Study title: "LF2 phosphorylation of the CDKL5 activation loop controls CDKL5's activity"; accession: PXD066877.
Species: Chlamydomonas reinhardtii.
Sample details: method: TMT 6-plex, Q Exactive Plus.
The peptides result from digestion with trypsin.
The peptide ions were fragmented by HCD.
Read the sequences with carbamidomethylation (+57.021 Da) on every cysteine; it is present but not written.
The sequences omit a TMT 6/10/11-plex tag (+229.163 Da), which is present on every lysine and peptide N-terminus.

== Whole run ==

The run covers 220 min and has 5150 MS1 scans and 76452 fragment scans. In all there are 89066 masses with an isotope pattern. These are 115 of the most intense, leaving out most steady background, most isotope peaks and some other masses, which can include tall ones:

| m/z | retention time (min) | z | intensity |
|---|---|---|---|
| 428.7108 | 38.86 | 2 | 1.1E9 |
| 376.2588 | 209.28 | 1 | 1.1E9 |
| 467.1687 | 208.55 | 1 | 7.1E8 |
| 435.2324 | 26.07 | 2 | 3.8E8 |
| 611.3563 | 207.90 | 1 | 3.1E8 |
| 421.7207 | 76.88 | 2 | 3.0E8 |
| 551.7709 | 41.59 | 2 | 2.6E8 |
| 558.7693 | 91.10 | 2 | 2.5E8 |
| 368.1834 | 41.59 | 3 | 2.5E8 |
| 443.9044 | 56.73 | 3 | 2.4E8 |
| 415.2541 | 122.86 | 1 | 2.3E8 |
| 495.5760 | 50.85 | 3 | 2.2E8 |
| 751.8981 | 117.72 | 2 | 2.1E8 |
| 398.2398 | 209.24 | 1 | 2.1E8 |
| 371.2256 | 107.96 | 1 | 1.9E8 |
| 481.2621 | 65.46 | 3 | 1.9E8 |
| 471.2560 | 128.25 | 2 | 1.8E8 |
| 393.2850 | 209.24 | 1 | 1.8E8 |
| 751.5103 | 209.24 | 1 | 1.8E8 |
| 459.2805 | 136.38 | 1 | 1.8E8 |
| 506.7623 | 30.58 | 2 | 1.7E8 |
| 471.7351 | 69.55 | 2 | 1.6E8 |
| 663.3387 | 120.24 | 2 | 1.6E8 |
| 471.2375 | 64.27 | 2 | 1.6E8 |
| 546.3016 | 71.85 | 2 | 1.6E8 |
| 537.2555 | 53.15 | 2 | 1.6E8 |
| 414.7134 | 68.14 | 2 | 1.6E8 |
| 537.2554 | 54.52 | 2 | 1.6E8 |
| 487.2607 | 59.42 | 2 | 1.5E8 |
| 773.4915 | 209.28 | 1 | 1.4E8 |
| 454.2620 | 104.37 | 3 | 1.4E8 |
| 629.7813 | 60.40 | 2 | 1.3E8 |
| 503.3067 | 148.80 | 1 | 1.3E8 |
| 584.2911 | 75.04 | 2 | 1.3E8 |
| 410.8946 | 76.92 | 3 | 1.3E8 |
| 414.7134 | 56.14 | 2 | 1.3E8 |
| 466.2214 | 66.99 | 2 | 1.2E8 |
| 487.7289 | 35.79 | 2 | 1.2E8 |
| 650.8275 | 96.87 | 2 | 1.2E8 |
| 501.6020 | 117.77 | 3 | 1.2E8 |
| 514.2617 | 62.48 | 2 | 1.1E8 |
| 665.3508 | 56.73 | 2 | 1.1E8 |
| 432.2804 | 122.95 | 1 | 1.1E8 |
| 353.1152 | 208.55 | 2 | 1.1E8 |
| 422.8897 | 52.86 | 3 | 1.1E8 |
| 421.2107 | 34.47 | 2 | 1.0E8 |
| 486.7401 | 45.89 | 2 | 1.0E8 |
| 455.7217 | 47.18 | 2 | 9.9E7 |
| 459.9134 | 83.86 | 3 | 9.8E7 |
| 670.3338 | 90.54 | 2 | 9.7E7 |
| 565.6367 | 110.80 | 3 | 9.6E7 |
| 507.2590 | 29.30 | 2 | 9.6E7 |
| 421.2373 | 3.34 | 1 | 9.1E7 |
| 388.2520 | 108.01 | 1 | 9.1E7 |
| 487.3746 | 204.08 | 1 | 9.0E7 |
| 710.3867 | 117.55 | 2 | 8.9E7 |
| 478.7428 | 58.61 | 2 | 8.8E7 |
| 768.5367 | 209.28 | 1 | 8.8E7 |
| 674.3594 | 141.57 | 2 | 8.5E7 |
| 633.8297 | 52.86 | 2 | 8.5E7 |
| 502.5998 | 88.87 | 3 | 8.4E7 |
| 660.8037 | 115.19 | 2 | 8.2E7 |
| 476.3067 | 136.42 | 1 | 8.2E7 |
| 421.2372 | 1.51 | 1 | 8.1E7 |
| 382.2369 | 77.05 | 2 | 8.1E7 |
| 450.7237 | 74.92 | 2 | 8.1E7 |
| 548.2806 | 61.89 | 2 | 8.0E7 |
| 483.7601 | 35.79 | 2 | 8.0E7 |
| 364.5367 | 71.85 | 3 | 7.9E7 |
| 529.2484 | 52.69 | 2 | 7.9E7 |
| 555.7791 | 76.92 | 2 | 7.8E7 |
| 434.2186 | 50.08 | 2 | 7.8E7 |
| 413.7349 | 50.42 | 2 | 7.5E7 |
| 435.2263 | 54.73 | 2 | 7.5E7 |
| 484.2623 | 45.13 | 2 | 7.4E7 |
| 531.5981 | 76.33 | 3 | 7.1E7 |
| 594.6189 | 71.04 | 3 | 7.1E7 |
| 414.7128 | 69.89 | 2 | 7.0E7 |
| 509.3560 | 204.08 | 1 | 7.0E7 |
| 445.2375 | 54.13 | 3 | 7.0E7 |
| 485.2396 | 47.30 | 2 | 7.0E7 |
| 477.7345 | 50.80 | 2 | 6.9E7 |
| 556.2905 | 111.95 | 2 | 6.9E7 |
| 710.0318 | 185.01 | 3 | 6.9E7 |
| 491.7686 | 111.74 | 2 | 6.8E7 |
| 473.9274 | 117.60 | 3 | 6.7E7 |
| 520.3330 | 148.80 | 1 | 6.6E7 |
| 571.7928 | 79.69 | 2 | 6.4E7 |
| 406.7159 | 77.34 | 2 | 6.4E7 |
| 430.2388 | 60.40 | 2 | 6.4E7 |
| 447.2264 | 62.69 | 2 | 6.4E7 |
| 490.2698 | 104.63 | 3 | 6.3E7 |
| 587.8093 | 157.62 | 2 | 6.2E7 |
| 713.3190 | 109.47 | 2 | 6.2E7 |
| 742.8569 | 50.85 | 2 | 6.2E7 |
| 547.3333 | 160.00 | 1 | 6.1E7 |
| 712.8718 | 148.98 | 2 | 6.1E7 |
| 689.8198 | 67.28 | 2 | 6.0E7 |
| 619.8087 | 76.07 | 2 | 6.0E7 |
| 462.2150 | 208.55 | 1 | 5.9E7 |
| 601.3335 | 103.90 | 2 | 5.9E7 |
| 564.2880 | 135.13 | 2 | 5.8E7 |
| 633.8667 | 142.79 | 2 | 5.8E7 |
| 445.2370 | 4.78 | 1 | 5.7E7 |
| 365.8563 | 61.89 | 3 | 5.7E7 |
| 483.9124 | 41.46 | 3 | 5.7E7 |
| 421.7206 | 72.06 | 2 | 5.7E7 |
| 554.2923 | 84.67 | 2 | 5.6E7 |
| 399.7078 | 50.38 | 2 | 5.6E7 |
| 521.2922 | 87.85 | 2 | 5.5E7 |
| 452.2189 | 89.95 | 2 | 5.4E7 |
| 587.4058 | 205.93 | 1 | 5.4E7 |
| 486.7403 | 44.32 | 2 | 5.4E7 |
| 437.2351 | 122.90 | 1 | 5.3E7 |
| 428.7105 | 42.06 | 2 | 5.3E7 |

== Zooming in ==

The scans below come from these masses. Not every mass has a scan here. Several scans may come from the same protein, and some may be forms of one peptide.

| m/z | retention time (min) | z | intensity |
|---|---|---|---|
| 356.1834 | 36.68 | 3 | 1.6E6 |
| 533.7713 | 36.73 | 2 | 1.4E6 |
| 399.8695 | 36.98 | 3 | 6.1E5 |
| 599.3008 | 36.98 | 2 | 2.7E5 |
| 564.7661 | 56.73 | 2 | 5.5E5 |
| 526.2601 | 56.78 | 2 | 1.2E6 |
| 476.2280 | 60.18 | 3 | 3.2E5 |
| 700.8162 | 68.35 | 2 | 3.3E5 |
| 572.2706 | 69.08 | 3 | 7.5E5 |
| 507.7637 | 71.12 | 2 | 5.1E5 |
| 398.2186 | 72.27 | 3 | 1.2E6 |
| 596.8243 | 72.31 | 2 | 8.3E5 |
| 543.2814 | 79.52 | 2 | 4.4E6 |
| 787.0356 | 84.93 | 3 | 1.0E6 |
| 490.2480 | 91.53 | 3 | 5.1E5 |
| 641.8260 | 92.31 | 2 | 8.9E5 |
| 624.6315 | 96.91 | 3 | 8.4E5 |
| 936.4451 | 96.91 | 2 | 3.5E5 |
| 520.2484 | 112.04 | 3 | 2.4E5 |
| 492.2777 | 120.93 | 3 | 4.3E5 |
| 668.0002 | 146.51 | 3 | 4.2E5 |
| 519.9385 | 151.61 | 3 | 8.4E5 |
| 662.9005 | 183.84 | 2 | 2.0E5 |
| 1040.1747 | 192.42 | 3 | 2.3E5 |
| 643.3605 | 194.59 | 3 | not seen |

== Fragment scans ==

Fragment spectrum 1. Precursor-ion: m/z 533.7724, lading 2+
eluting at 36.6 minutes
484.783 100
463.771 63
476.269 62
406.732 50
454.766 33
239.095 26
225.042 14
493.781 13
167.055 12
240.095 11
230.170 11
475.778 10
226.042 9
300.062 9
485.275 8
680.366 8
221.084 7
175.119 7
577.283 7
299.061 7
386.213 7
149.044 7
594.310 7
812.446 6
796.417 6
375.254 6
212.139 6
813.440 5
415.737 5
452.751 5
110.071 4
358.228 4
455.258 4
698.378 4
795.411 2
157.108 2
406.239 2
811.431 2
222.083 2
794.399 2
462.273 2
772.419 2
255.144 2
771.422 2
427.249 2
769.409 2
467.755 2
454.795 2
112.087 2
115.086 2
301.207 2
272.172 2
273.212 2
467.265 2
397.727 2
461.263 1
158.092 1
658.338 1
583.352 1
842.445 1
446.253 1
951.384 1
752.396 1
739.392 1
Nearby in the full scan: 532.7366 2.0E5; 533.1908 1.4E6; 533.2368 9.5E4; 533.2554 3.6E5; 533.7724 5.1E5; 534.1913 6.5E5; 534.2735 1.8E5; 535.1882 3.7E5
Possible peptides:
#1 AGS[Phospho]RGGPR (confidence 0.99)
Labelled peaks:
ion	m/z
y1	175.119
y2	272.172
y4	386.213
b1	301.207
b2	358.228
y1-18	157.108
y1-17	158.092
y2-17	255.144
b3-98	427.249
b4-98	583.352
b7-98^2	397.727
a1	273.212
parent-98^2	484.783
Imm-R-17	112.087
whole tag	230.170

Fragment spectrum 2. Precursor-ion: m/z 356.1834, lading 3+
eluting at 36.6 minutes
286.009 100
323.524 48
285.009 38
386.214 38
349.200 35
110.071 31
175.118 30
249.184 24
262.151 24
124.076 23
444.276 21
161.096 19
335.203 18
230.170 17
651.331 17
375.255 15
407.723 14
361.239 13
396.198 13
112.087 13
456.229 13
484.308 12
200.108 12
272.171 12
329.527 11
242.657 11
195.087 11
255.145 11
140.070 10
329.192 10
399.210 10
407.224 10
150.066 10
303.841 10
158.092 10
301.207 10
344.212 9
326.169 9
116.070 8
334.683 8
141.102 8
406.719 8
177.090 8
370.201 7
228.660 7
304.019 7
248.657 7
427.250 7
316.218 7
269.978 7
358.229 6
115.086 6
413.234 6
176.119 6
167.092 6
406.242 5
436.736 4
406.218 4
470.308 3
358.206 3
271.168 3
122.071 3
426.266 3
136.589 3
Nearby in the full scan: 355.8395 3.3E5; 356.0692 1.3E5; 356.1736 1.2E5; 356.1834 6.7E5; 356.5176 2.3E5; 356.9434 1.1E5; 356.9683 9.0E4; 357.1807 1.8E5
Same neutral mass as scan 1, at another charge and at about the same time. The peaks in common include that scan's b1, b2, y1, y2 and y4.
Possible peptides:
#1 AGS[Phospho]RGGPR (confidence 0.99)
Labelled peaks:
ion	m/z
y1	175.118
y2	272.171
y2^2	136.589
y3	329.192
y4	386.214
b1	301.207
b2	358.229
y1-17	158.092
y2-17	255.145
y7-98^2	334.683
b3-98	427.250
b6-98^2	349.200
parent-98^3	323.524
Imm-R-17	112.087
whole tag	230.170

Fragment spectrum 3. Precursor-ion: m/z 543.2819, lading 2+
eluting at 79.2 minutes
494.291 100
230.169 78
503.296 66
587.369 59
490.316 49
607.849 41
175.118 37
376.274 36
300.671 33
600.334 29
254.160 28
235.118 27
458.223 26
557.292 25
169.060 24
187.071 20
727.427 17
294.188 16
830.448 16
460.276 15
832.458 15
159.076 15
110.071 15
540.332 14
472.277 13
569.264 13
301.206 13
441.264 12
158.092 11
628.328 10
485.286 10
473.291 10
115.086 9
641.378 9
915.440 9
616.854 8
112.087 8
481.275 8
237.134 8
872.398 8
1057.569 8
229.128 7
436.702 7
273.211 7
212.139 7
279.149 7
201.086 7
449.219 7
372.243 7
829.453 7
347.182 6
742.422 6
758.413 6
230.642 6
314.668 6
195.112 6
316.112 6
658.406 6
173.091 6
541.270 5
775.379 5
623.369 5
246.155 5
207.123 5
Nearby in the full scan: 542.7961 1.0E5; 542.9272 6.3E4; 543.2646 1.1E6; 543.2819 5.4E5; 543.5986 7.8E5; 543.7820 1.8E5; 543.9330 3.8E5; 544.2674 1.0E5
Possible peptides:
#1 AAS[Phospho]VTTAR (confidence 0.95)
Labelled peaks:
ion	m/z
y1	175.118
y2	246.155
b1	301.206
b2	372.243
y1-17	158.092
y2-17	229.128
b3-98	441.264
b4-98	540.332
b5-98	641.378
b6-98	742.422
a1	273.211
parent-98^2	494.291
Imm-R-17	112.087
whole tag	230.169

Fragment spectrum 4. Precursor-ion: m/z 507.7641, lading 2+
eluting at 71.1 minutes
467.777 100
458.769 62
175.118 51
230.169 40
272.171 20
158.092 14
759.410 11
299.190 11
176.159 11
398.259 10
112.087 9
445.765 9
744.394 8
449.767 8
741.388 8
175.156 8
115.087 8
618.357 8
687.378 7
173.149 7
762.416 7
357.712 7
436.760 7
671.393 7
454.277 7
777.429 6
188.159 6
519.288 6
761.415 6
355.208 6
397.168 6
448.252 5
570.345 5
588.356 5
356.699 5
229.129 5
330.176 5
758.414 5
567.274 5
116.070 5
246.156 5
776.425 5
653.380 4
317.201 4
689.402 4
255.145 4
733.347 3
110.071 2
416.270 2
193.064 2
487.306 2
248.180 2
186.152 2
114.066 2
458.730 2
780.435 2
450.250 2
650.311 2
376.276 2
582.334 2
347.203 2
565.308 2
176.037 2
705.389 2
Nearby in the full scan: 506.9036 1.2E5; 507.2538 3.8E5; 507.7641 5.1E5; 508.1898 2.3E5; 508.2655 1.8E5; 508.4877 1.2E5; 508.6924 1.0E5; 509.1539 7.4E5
Possible peptides:
#1 S[Phospho]VATTAR (confidence 0.99)
Labelled peaks:
ion	m/z
y1	175.118
y2	246.156
y3	347.203
y4	448.252
y5	519.288
y6	618.357
b1	397.168
b3	567.274
y1-17	158.092
y2-17	229.129
y3-17	330.176
b2-98	398.259
b4-98	570.345
b4-18	650.311
b5-98	671.393
parent-98^2	458.769
Imm-R-17	112.087
whole tag	230.169

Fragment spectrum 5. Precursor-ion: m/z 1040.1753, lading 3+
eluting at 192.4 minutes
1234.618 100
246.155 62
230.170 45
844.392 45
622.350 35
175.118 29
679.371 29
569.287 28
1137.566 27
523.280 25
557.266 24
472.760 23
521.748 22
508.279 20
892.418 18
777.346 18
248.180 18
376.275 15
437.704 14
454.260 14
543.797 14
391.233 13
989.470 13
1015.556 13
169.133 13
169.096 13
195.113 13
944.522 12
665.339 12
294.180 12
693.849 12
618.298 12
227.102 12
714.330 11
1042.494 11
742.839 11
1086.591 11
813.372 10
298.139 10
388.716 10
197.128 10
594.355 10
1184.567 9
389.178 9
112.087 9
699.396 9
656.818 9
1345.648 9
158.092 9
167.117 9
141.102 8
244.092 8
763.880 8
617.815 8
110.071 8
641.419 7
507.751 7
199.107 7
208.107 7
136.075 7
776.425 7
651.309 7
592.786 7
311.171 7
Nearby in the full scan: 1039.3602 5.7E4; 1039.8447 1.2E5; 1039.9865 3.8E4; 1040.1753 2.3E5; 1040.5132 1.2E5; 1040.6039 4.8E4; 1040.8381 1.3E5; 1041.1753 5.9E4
Possible peptides:
#1 SHS[Phospho]VGPPAAAQDGASLQPPPVPEAWDAR with an M+1 precursor (confidence 0.95)
Labelled peaks:
ion	m/z
y1	175.118
y2	246.155
y5	618.298
y7	844.392
y10	1137.566
y10^2	569.287
y11	1234.618
y11^2	617.815
b2	454.260
b5	777.346
b5^2	389.178
b6^2	437.704
b8	1042.494
b8^2	521.748
b9^2	557.266
b10	1184.567
b10^2	592.786
b11^2	656.818
b12^2	714.330
b13^2	742.839
y1-17	158.092
y12-17	1345.648
b3-98	523.280
b4-98	622.350
b5-98	679.371
b6-98	776.425
b6-98^2	388.716
b8-98	944.522
b8-98^2	472.760
b9-98	1015.556
b9-98^2	508.279
b10-98	1086.591
b10-98^2	543.797
b12-98^2	665.339
b13-98^2	693.849
int PA-28	141.102
int PP-28	167.117
int PA	169.096
int PV-28	169.133
int PP	195.113
int PV	197.128
int PE-28	199.107
int PE	227.102
int QD	244.092
int PPV	294.180
int PEA	298.139
int PAAA	311.171
int PPPV	391.233
Imm-H	110.071
Imm-R-17	112.087
whole tag	230.170

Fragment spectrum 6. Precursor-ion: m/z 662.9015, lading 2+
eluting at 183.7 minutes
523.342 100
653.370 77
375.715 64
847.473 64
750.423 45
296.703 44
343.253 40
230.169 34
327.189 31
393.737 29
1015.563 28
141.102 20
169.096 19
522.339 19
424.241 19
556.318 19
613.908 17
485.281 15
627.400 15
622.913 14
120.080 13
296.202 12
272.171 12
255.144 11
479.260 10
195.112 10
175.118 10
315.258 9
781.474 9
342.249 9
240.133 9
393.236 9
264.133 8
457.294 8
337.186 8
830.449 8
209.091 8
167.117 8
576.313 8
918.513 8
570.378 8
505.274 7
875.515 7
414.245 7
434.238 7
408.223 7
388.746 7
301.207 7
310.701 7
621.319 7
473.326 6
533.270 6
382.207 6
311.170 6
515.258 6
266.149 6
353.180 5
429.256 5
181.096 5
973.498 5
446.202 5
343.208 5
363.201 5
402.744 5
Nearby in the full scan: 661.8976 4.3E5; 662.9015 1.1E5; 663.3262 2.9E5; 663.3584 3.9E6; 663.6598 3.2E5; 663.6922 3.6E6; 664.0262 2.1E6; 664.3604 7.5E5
Possible peptides:
#1 LAGARAAAAAPR (confidence 0.80)
Labelled peaks:
ion	m/z
y1	175.118
y2	272.171
y3	343.208
y4	414.245
y5	485.281
y6	556.318
b1	343.253
y2-17	255.144
a1	315.258
whole tag	230.169

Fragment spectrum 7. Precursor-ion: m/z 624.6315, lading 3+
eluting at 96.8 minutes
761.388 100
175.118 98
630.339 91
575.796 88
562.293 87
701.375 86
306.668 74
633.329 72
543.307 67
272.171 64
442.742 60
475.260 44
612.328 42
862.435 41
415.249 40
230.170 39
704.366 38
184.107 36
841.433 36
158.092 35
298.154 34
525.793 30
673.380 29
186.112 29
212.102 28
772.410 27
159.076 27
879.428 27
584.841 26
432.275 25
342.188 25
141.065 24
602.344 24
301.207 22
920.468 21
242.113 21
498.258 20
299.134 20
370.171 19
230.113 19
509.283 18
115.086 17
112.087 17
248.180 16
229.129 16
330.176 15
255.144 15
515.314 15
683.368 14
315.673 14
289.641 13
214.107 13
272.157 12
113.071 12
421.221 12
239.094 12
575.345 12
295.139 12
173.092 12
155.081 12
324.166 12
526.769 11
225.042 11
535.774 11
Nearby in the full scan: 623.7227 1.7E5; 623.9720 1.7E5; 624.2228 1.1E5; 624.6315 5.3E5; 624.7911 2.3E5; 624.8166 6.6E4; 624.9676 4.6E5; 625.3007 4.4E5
Possible peptides:
#1 ANQSAAS[Phospho]ATGAASGATAR (confidence 0.99)
Labelled peaks:
ion	m/z
y1	175.118
y5	475.260
y6	562.293
y7	633.329
y8	704.366
y9	761.388
y10	862.435
b1	301.207
b2	415.249
b3	543.307
b4	630.339
b5	701.375
b6	772.410
y1-17	158.092
y2-17	229.129
y3-17	330.176
b4-18	612.328
b5-18	683.368
b7-98	841.433
a3	515.314
a4	602.344
a5	673.380
int SA-18	141.065
int AT-18	155.081
int SA	159.076
int AT	173.092
int SAA-18	212.102
int SAA	230.113
Imm-R-17	112.087
whole tag	230.170

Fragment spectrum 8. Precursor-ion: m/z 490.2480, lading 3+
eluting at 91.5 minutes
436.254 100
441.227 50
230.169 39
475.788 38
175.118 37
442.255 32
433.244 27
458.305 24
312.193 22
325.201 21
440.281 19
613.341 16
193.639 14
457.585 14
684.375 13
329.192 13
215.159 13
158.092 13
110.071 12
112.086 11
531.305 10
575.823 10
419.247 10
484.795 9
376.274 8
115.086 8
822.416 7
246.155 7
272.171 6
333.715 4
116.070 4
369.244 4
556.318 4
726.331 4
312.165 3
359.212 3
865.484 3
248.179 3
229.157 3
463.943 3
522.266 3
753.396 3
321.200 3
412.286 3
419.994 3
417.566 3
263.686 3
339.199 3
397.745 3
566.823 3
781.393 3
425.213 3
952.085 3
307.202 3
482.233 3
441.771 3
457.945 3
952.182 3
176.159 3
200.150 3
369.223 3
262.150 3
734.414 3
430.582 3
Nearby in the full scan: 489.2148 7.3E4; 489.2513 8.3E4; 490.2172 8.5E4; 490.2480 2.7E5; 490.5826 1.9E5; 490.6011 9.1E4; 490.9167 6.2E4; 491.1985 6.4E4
Possible peptides:
#1 RAPS[Phospho]AGNIM[Oxidation]AR (confidence 0.99)
Labelled peaks:
ion	m/z
y1	175.118
y2	246.155
b1^2	193.639
b2^2	229.157
b6^2	425.213
b7^2	482.233
y1-17	158.092
y3-64	329.192
y5-64	556.318
y6-64	613.341
y7-64	684.375
b2-17	440.281
b4-98^2	312.193
b7-98	865.484
b7-98^2	433.244
parent-98^3	457.585
Imm-R-17	112.086
whole tag	230.169

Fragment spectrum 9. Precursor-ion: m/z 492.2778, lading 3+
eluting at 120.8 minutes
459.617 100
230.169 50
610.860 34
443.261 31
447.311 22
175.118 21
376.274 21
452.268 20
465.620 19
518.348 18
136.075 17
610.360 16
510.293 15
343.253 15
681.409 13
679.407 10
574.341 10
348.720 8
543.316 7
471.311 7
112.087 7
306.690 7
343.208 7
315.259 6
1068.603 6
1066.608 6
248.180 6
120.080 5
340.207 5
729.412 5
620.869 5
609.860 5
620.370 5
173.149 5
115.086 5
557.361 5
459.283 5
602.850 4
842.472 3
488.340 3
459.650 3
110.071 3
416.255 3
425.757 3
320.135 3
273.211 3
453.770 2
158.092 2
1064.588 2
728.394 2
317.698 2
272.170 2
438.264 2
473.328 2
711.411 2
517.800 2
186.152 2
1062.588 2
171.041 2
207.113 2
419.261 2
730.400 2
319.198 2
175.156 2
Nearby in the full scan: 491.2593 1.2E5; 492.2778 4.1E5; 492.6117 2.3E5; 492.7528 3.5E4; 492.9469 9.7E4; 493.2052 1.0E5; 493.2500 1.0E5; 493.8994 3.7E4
Possible peptides:
#1 LQS[Phospho]RYAAK (confidence 0.99)
Labelled peaks:
ion	m/z
y1	376.274
y2	447.311
y3	518.348
y4	681.409
y5^2	419.261
b1	343.253
b2	471.311
y6-98^2	453.770
y7-98^2	517.800
b4-98^2	348.720
a1	315.259
parent-98^3	459.617
Imm-R-17	112.087
Imm-Y	136.075
whole tag	230.169

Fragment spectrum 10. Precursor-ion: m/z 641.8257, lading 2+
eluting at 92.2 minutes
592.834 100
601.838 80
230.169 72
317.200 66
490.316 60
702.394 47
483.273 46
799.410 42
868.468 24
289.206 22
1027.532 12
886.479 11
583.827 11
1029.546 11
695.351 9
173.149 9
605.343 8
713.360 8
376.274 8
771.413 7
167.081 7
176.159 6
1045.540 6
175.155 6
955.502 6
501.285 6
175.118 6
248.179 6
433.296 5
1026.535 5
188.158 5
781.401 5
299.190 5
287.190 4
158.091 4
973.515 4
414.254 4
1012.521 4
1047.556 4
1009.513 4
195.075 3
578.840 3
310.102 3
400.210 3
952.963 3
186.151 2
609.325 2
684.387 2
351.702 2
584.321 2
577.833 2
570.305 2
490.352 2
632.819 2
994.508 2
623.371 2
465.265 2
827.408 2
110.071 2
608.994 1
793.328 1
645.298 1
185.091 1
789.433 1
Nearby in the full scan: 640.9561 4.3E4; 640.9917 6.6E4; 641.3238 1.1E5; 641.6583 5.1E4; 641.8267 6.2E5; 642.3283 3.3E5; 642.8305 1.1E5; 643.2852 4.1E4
Possible peptides:
#1 SPS[Phospho]PDGGK (confidence 0.99)
Labelled peaks:
ion	m/z
y1	376.274
y2	433.296
y3	490.316
y4	605.343
y5	702.394
y5^2	351.702
b1	317.200
b2	414.254
b5	793.328
y5-18	684.387
y6-98	771.413
y7-98	868.468
b3-98	483.273
b5-98	695.351
a1	289.206
parent-98^2	592.834
parent-18^2	632.819
whole tag	230.169

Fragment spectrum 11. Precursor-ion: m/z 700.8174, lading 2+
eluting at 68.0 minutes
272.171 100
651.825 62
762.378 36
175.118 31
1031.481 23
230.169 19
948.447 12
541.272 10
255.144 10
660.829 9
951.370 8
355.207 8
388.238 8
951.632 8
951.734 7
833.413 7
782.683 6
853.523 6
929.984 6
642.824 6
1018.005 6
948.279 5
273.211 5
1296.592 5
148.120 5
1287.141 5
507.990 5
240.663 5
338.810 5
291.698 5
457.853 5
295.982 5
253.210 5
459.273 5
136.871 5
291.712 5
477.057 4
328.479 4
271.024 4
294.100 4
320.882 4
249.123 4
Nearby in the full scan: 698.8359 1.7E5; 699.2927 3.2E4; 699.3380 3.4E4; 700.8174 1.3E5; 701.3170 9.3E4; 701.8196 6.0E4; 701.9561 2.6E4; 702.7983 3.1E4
Possible peptides:
#1 ASASTDADT[Phospho]PR (confidence 0.99)
Labelled peaks:
ion	m/z
y1	175.118
y2	272.171
b2	388.238
b3	459.273
b6	762.378
b7	833.413
b8	948.447
y2-17	255.144
y3-98	355.207
y5-98	541.272
b9-98	1031.481
a1	273.211
parent-98^2	651.825
whole tag	230.169

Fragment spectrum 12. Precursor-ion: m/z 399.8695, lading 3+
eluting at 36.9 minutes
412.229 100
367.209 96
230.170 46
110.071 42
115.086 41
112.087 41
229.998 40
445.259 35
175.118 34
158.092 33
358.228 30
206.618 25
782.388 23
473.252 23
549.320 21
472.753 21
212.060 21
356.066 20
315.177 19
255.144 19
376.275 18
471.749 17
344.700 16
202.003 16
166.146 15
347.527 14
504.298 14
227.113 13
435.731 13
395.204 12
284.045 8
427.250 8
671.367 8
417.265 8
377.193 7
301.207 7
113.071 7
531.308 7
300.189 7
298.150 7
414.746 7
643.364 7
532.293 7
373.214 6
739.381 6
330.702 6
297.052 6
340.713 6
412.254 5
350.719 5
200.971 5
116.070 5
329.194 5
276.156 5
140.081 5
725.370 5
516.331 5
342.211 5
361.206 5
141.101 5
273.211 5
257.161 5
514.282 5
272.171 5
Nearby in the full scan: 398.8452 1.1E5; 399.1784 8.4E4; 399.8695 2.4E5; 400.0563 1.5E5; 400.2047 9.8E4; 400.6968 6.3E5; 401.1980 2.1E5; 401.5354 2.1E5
Possible peptides:
#1 AGSSRPAS[Phospho]R (confidence 0.90)
Labelled peaks:
ion	m/z
y1	175.118
b1	301.207
b2	358.228
b3	445.259
b4	532.293
b5^2	344.700
y1-17	158.092
y3-98	315.177
y4-98	412.229
y4-98^2	206.618
b3-18	427.250
b4-18	514.282
b5-17	671.367
a1	273.211
a3	417.265
a4	504.298
parent-98^3	367.209
Imm-R-17	112.087
whole tag	230.170

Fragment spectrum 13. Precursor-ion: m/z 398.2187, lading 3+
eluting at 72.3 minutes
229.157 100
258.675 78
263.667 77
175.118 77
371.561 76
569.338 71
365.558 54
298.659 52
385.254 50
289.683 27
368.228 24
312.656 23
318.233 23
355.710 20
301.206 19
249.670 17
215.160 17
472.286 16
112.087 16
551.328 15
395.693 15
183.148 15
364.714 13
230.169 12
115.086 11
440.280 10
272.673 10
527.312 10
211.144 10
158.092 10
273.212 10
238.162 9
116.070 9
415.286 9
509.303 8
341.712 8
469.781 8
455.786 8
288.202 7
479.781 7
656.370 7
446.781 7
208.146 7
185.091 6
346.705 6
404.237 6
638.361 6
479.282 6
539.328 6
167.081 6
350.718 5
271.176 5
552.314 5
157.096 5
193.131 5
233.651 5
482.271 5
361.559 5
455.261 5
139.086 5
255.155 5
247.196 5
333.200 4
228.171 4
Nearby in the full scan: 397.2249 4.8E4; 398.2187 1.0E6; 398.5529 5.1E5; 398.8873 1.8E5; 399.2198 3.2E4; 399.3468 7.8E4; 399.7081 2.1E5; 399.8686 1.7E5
Possible peptides:
#1 ARS[Phospho]PSPLR (confidence 0.99)
Labelled peaks:
ion	m/z
y1	175.118
y2	288.202
y3	385.254
y3^2	193.131
y4	472.286
y5	569.338
b1	301.206
b2^2	229.157
b3^2	312.656
y1-17	158.092
y2-17	271.176
y3-17	368.228
y4-17	455.261
y5-18	551.328
y5-17	552.314
y6-98	638.361
b2-17	440.280
b3-98^2	263.667
b5-98^2	355.710
b5-18^2	395.693
b6-98^2	404.237
a1	273.212
parent-98^3	365.558
int PS-28	157.096
int PS-18	167.081
int PL-28	183.148
int PS	185.091
int PL	211.144
Imm-R-17	112.087
whole tag	230.169

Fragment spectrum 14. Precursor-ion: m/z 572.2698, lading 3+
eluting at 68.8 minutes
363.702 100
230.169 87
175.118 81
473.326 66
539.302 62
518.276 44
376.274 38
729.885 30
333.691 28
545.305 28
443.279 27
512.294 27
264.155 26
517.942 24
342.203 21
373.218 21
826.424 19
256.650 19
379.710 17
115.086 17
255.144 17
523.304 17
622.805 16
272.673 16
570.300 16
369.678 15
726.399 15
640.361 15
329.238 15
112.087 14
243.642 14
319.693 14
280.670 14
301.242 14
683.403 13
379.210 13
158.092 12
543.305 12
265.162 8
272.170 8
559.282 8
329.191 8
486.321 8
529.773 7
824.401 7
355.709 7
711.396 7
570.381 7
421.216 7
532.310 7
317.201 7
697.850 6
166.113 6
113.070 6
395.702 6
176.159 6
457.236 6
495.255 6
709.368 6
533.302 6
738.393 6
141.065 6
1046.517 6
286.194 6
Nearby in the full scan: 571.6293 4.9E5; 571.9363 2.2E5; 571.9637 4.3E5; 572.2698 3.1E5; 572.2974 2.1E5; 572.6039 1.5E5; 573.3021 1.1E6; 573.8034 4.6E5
Possible peptides:
#1 SARASAST[Phospho]DADTPR (confidence 0.30)
#2 SARASAS[Phospho]TDADTPR (confidence 0.25)
#3 SARAS[Phospho]ASTDADTPR (confidence 0.20)
The peaks do not settle the modification site.
Labelled peaks (top candidate):
ion	m/z
y1	175.118
y2	272.170
y3	373.218
y5	559.282
b1	317.201
b3^2	272.673
y1-17	158.092
y2-17	255.144
b9-98^2	529.773
b11-98^2	622.805
Imm-R-17	112.087
whole tag	230.169

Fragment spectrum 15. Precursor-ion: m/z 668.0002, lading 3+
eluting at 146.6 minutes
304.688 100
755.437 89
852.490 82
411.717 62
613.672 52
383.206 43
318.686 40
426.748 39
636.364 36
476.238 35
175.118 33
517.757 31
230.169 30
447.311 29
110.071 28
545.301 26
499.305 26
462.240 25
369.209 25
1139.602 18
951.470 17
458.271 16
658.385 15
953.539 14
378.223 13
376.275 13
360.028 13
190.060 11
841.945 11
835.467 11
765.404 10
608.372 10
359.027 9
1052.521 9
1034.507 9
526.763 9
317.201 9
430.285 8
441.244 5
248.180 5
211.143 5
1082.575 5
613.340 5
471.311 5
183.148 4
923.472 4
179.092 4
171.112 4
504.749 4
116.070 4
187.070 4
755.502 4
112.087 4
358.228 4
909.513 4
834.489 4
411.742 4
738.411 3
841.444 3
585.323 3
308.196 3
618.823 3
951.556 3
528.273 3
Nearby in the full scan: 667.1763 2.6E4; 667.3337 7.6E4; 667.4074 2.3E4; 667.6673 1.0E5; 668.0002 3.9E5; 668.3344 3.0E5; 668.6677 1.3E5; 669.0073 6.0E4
Possible peptides:
#1 SLS[Phospho]HEGETPPLSPSVR (confidence 0.99)
Labelled peaks:
ion	m/z
y1	175.118
y4	458.271
y5	545.301
y6	658.385
y7	755.437
y7^2	378.223
y8	852.490
y8^2	426.748
y9	953.539
y10	1082.575
y11	1139.602
b1	317.201
b2	430.285
y4-17	441.244
y5-17	528.273
y7-17	738.411
y8-17	835.467
b3-98	499.305
b4-98	636.364
b4-98^2	318.686
b5-98	765.404
b5-98^2	383.206
b6-98^2	411.717
b7-98	951.470
b7-98^2	476.238
b8-98	1052.521
b8-98^2	526.763
int PL-28	183.148
int EG	187.070
int PL	211.143
int PPL	308.196
Imm-H	110.071
Imm-R-17	112.087
whole tag	230.169

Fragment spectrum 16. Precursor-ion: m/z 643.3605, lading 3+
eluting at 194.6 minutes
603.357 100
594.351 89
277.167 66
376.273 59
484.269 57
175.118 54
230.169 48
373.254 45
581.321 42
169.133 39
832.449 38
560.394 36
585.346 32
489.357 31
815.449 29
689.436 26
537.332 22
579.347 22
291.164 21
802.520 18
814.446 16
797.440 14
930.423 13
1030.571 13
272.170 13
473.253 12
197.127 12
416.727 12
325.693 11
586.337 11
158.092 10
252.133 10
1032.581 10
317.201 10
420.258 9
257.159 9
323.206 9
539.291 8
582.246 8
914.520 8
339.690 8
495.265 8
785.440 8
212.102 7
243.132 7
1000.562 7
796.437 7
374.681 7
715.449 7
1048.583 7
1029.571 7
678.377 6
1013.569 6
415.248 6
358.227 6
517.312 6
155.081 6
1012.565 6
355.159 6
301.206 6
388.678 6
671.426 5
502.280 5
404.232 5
Possible peptides:
#1 AGGS[Phospho]PPPGPVLEAIK (confidence 0.99)
Labelled peaks:
ion	m/z
y1	376.273
y2	489.357
y3	560.394
y4	689.436
y5	802.520
b1	301.206
b2	358.227
b3	415.248
b4	582.246
b8	930.423
y4-18	671.426
b4-98	484.269
b5-98	581.321
b6-98	678.377
b8-98	832.449
int PPG	252.133
whole tag	230.169

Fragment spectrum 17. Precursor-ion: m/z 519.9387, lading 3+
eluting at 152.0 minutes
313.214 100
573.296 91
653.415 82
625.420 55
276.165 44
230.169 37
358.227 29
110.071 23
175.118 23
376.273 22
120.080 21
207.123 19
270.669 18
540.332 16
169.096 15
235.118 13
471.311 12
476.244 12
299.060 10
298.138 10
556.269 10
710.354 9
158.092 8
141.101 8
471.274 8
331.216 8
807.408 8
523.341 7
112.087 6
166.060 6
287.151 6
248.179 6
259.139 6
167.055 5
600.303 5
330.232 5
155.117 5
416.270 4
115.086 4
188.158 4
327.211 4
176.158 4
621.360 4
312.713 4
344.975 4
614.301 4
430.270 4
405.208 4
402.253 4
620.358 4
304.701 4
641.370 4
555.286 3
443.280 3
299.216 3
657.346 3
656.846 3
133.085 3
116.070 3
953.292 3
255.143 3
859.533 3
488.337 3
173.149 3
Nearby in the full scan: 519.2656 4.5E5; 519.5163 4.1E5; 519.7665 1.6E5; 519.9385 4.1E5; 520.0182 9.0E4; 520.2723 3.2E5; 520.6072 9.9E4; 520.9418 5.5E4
Possible peptides:
#1 QLS[Phospho]LPHPAETR (confidence 0.99)
Labelled peaks:
ion	m/z
y1	175.118
y2	276.165
y3	405.208
y4	476.244
y5	573.296
y5^2	287.151
y6	710.354
y7	807.408
b1	358.227
b2	471.311
y1-17	158.092
y2-17	259.139
y5-18	555.286
y5-17	556.269
b3-98	540.332
b4-98	653.415
a1	330.232
int PA-28	141.101
int PA	169.096
int PH-28	207.123
int PH	235.118
int PAE	298.138
Imm-H	110.071
Imm-R-17	112.087
whole tag	230.169

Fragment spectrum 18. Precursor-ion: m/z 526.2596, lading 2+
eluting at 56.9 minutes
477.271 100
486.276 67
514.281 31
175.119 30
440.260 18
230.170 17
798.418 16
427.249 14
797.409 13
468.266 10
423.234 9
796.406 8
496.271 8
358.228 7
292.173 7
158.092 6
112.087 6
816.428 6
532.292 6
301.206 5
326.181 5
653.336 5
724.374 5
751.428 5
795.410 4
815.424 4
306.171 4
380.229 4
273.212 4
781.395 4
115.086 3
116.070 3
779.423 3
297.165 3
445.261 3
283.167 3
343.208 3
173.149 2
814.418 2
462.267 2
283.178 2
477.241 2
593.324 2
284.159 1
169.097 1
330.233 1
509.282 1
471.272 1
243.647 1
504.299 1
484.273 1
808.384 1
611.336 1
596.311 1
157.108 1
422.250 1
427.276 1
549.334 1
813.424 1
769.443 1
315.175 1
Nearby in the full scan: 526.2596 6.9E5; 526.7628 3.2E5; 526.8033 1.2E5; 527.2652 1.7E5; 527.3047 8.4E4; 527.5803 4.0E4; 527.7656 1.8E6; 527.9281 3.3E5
Possible peptides:
#1 AGSS[Phospho]PPAR (confidence 0.95)
Labelled peaks:
ion	m/z
y1	175.119
y3	343.208
y4	440.260
b1	301.206
b2	358.228
b3	445.261
y1-18	157.108
y1-17	158.092
y3-17	326.181
y4-18	422.250
y4-17	423.234
y5-98	509.282
y6-98	596.311
y7-98	653.336
b3-18	427.249
b4-98	514.281
b5-98	611.336
b7-98	779.423
a1	273.212
a2	330.233
parent-98^2	477.271
int PA	169.097
Imm-R-17	112.087
whole tag	230.170

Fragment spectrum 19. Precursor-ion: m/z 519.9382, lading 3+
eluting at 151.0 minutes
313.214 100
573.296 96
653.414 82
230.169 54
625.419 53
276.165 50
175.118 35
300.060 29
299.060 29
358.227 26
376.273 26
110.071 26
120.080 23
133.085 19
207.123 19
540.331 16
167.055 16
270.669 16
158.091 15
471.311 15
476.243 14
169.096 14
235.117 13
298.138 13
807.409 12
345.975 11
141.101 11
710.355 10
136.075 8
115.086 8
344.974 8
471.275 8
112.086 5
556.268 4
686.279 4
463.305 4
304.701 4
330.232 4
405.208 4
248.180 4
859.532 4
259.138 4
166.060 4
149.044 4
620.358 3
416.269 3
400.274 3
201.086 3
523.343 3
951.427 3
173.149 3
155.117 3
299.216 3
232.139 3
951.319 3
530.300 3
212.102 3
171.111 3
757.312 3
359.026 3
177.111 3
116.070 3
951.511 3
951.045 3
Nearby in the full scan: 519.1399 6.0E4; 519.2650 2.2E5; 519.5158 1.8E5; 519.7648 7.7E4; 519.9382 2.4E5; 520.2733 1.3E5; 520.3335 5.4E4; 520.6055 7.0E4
The same precursor as scan 17. Recurring here: scan 17's b2, y1, y2, y3, y4, y5, y6 and y7.
Possible peptides:
#1 QLS[Phospho]LPHPAETR (confidence 0.99)
Labelled peaks:
ion	m/z
y1	175.118
y2	276.165
y3	405.208
y4	476.243
y5	573.296
y6	710.355
y7	807.409
b1	358.227
b2	471.311
y1-17	158.091
y2-17	259.138
y5-17	556.268
b3-98	540.331
b4-98	653.414
a1	330.232
int PA-28	141.101
int PA	169.096
int AE	201.086
int PH-28	207.123
int PH	235.117
int PAE	298.138
Imm-H	110.071
Imm-R-17	112.086
whole tag	230.169

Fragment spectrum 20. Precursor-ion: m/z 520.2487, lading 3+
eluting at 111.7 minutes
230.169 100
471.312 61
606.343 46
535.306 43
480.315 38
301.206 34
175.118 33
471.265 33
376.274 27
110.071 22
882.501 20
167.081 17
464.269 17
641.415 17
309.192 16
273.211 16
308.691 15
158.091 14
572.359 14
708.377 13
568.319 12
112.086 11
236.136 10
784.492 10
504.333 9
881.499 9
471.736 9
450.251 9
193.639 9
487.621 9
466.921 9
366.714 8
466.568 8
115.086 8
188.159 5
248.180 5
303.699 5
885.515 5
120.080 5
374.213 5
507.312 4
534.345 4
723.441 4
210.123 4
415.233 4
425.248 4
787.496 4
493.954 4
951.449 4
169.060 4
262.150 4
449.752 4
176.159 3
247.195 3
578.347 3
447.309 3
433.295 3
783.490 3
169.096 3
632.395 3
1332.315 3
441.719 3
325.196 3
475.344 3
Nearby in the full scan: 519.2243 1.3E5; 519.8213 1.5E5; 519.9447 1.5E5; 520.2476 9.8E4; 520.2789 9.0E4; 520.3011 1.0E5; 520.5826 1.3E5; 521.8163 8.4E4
Possible peptides:
#1 AYAAM[Oxidation]AS[Phospho]PPAAGR (confidence 0.99)
Labelled peaks:
ion	m/z
y1	175.118
y4	374.213
y5	471.265
y5^2	236.136
y6	568.319
b1	301.206
b2	464.269
b3	535.306
b4	606.343
y1-17	158.091
y8-98	708.377
a1	273.211
a3	507.312
a4	578.347
Imm-R-17	112.086
whole tag	230.169

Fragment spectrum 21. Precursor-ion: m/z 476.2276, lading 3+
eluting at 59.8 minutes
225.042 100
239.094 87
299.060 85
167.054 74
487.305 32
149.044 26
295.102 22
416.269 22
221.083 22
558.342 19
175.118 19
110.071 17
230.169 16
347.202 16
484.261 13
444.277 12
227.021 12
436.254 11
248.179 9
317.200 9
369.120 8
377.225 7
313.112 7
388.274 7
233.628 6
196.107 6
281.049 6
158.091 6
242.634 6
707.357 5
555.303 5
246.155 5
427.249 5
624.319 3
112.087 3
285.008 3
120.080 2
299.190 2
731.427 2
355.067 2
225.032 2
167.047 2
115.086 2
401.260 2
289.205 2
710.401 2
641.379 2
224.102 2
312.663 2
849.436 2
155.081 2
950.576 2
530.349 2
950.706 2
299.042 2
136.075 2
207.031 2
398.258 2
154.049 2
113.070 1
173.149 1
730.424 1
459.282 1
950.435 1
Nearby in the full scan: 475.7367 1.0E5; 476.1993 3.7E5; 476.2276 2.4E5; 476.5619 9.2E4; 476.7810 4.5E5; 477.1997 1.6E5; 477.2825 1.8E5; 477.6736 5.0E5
Possible peptides:
#1 SVAAM[Oxidation]S[Phospho]AHTAR (confidence 0.99)
Labelled peaks:
ion	m/z
y1	175.118
y2	246.155
y3	347.202
y4	484.261
y4^2	242.634
b1	317.200
b2	416.269
b3	487.305
b4	558.342
y1-17	158.091
y4-18^2	233.628
y6-98	624.319
y6-98^2	312.663
b2-18	398.258
b5-64	641.379
a1	289.205
a2	388.274
a4	530.349
Imm-H	110.071
Imm-R-17	112.087
whole tag	230.169

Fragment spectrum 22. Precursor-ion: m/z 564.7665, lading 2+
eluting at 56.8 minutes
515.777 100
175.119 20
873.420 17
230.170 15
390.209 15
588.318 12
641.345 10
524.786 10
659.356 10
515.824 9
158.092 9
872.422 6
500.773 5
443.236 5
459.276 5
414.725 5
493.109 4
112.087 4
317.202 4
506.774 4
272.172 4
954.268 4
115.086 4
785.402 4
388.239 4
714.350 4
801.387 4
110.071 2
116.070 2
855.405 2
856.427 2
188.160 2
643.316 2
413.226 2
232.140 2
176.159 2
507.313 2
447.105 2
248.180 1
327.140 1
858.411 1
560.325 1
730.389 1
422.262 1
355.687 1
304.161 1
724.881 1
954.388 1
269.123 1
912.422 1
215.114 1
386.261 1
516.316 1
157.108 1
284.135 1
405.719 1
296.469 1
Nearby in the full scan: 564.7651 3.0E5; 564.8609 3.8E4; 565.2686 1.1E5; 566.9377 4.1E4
Possible peptides:
#1 SAAEAAS[Phospho]GR (confidence 0.99)
Labelled peaks:
ion	m/z
y1	175.119
y2	232.140
b1	317.202
b2	388.239
b3	459.276
b4	588.318
b5	659.356
b6	730.389
y1-18	157.108
y1-17	158.092
y2-17	215.114
y5-98	443.236
y7-98	643.316
y8-98	714.350
b5-18	641.345
b8-98	856.427
a4	560.325
parent-98^2	515.777
Imm-R-17	112.087
whole tag	230.170

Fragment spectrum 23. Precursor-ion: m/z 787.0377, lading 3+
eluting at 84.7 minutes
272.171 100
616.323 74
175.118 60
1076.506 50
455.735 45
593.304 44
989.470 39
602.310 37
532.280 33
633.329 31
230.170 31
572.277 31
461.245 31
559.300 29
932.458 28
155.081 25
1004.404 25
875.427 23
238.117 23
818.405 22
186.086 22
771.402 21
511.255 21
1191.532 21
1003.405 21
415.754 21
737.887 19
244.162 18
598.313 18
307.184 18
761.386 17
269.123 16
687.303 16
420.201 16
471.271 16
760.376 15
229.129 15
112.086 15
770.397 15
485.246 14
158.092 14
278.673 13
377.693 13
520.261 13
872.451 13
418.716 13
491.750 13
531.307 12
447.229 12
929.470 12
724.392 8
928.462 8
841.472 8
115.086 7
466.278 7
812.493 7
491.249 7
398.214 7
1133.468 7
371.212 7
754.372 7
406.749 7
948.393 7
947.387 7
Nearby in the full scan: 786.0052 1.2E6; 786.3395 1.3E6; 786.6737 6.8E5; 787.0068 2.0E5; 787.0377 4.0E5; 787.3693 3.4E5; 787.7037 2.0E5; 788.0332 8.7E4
Possible peptides:
#1 TRS[Phospho]GAGVTEDSGGGGGATAGASAR (confidence 0.65)
#2 T[Phospho]RSGAGVTEDSGGGGGATAGASAR (confidence 0.25)
The peaks do not settle the modification site.
Labelled peaks (top candidate):
ion	m/z
y1	175.118
y5	461.245
y6	532.280
y7	633.329
y9	761.386
y10	818.405
y11	875.427
y12	932.458
y13	989.470
y14	1076.506
y15	1191.532
b2^2	244.162
b6^2	420.201
b8^2	520.261
y1-17	158.092
y2-17	229.129
b3-98^2	278.673
b4-98^2	307.184
b6-98^2	371.212
b8-98^2	471.271
b8-18^2	511.255
b10-98^2	593.304
parent-98^3	754.372
int GAG	186.086
Imm-R-17	112.086
whole tag	230.170

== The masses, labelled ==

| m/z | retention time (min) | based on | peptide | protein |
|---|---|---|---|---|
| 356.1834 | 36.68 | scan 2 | AGS[Phospho]RGGPR | EF-hand domain-containing protein (A0A2K3DFU4) |
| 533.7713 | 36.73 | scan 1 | AGS[Phospho]RGGPR | EF-hand domain-containing protein (A0A2K3DFU4) |
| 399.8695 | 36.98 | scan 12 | AGSSRPAS[Phospho]R | EF-hand domain-containing protein (A0A2K3DFU4) |
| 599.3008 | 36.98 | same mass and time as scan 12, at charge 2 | AGSSRPAS[Phospho]R | EF-hand domain-containing protein (A0A2K3DFU4) |
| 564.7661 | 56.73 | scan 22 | SAAEAAS[Phospho]GR | EF-hand domain-containing protein (A0A2K3DFU4) |
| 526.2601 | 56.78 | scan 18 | AGSS[Phospho]PPAR | EF-hand domain-containing protein (A0A2K3DFU4) |
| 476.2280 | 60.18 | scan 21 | SVAAM[Oxidation]S[Phospho]AHTAR | EF-hand domain-containing protein (A0A2K3DFU4) |
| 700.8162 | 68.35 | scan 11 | ASASTDADT[Phospho]PR | EF-hand domain-containing protein (A0A2K3DFU4) |
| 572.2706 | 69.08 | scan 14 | SARASAST[Phospho]DADTPR (only a guess) | EF-hand domain-containing protein (A0A2K3DFU4), if the peptide is right |
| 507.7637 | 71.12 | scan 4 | S[Phospho]VATTAR | EF-hand domain-containing protein (A0A2K3DFU4) |
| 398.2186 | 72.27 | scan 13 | ARS[Phospho]PSPLR | EF-hand domain-containing protein (A0A2K3DFU4) |
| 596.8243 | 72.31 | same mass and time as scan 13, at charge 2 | ARS[Phospho]PSPLR | EF-hand domain-containing protein (A0A2K3DFU4) |
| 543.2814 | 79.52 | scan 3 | AAS[Phospho]VTTAR | EF-hand domain-containing protein (A0A2K3DFU4) |
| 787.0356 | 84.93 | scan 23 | TRS[Phospho]GAGVTEDSGGGGGATAGASAR (site uncertain) | EF-hand domain-containing protein (A0A2K3DFU4) |
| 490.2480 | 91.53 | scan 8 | RAPS[Phospho]AGNIM[Oxidation]AR | EF-hand domain-containing protein (A0A2K3DFU4) |
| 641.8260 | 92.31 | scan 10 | SPS[Phospho]PDGGK | EF-hand domain-containing protein (A0A2K3DFU4) |
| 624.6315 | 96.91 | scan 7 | ANQSAAS[Phospho]ATGAASGATAR | EF-hand domain-containing protein (A0A2K3DFU4) |
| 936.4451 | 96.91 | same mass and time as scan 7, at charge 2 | ANQSAAS[Phospho]ATGAASGATAR | EF-hand domain-containing protein (A0A2K3DFU4) |
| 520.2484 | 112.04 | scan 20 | AYAAM[Oxidation]AS[Phospho]PPAAGR | EF-hand domain-containing protein (A0A2K3DFU4) |
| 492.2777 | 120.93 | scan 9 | LQS[Phospho]RYAAK | EF-hand domain-containing protein (A0A2K3DFU4) |
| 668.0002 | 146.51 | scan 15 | SLS[Phospho]HEGETPPLSPSVR | EF-hand domain-containing protein (A0A2K3DFU4) |
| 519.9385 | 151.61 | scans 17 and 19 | QLS[Phospho]LPHPAETR | EF-hand domain-containing protein (A0A2K3DFU4) |
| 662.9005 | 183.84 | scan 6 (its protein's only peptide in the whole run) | LAGARAAAAAPR (uncertain) | Apple domain-containing protein (A0A2K3D2L0), if the peptide is right (rests on one peptide) |
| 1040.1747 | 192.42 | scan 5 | SHS[Phospho]VGPPAAAQDGASLQPPPVPEAWDAR with an M+1 precursor | EF-hand domain-containing protein (A0A2K3DFU4) |
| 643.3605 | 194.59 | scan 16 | AGGS[Phospho]PPPGPVLEAIK | EF-hand domain-containing protein (A0A2K3DFU4) |

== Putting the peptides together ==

- Scans 1, 2, 3, 4, 5, 7, 8, 9, 10, 11, 12, 13, 15, 16, 17, 18, 19, 20, 21, 22 and 23: 19 peptides of EF-hand domain-containing protein (CHLRE_09g413950v5, A0A2K3DFU4). These scans cover residues 122-130, 134-144, 200-206, 307-321, 595-605, 698-715, 864-874, 954-961, 1379-1402, 1527-1551, 1612-1639, 1663-1670, 1792-1799, 1833-1840, 1939-1949, 2350-2365 and 2445-2457 of its 2499 residues. Scan 14 may belong here too.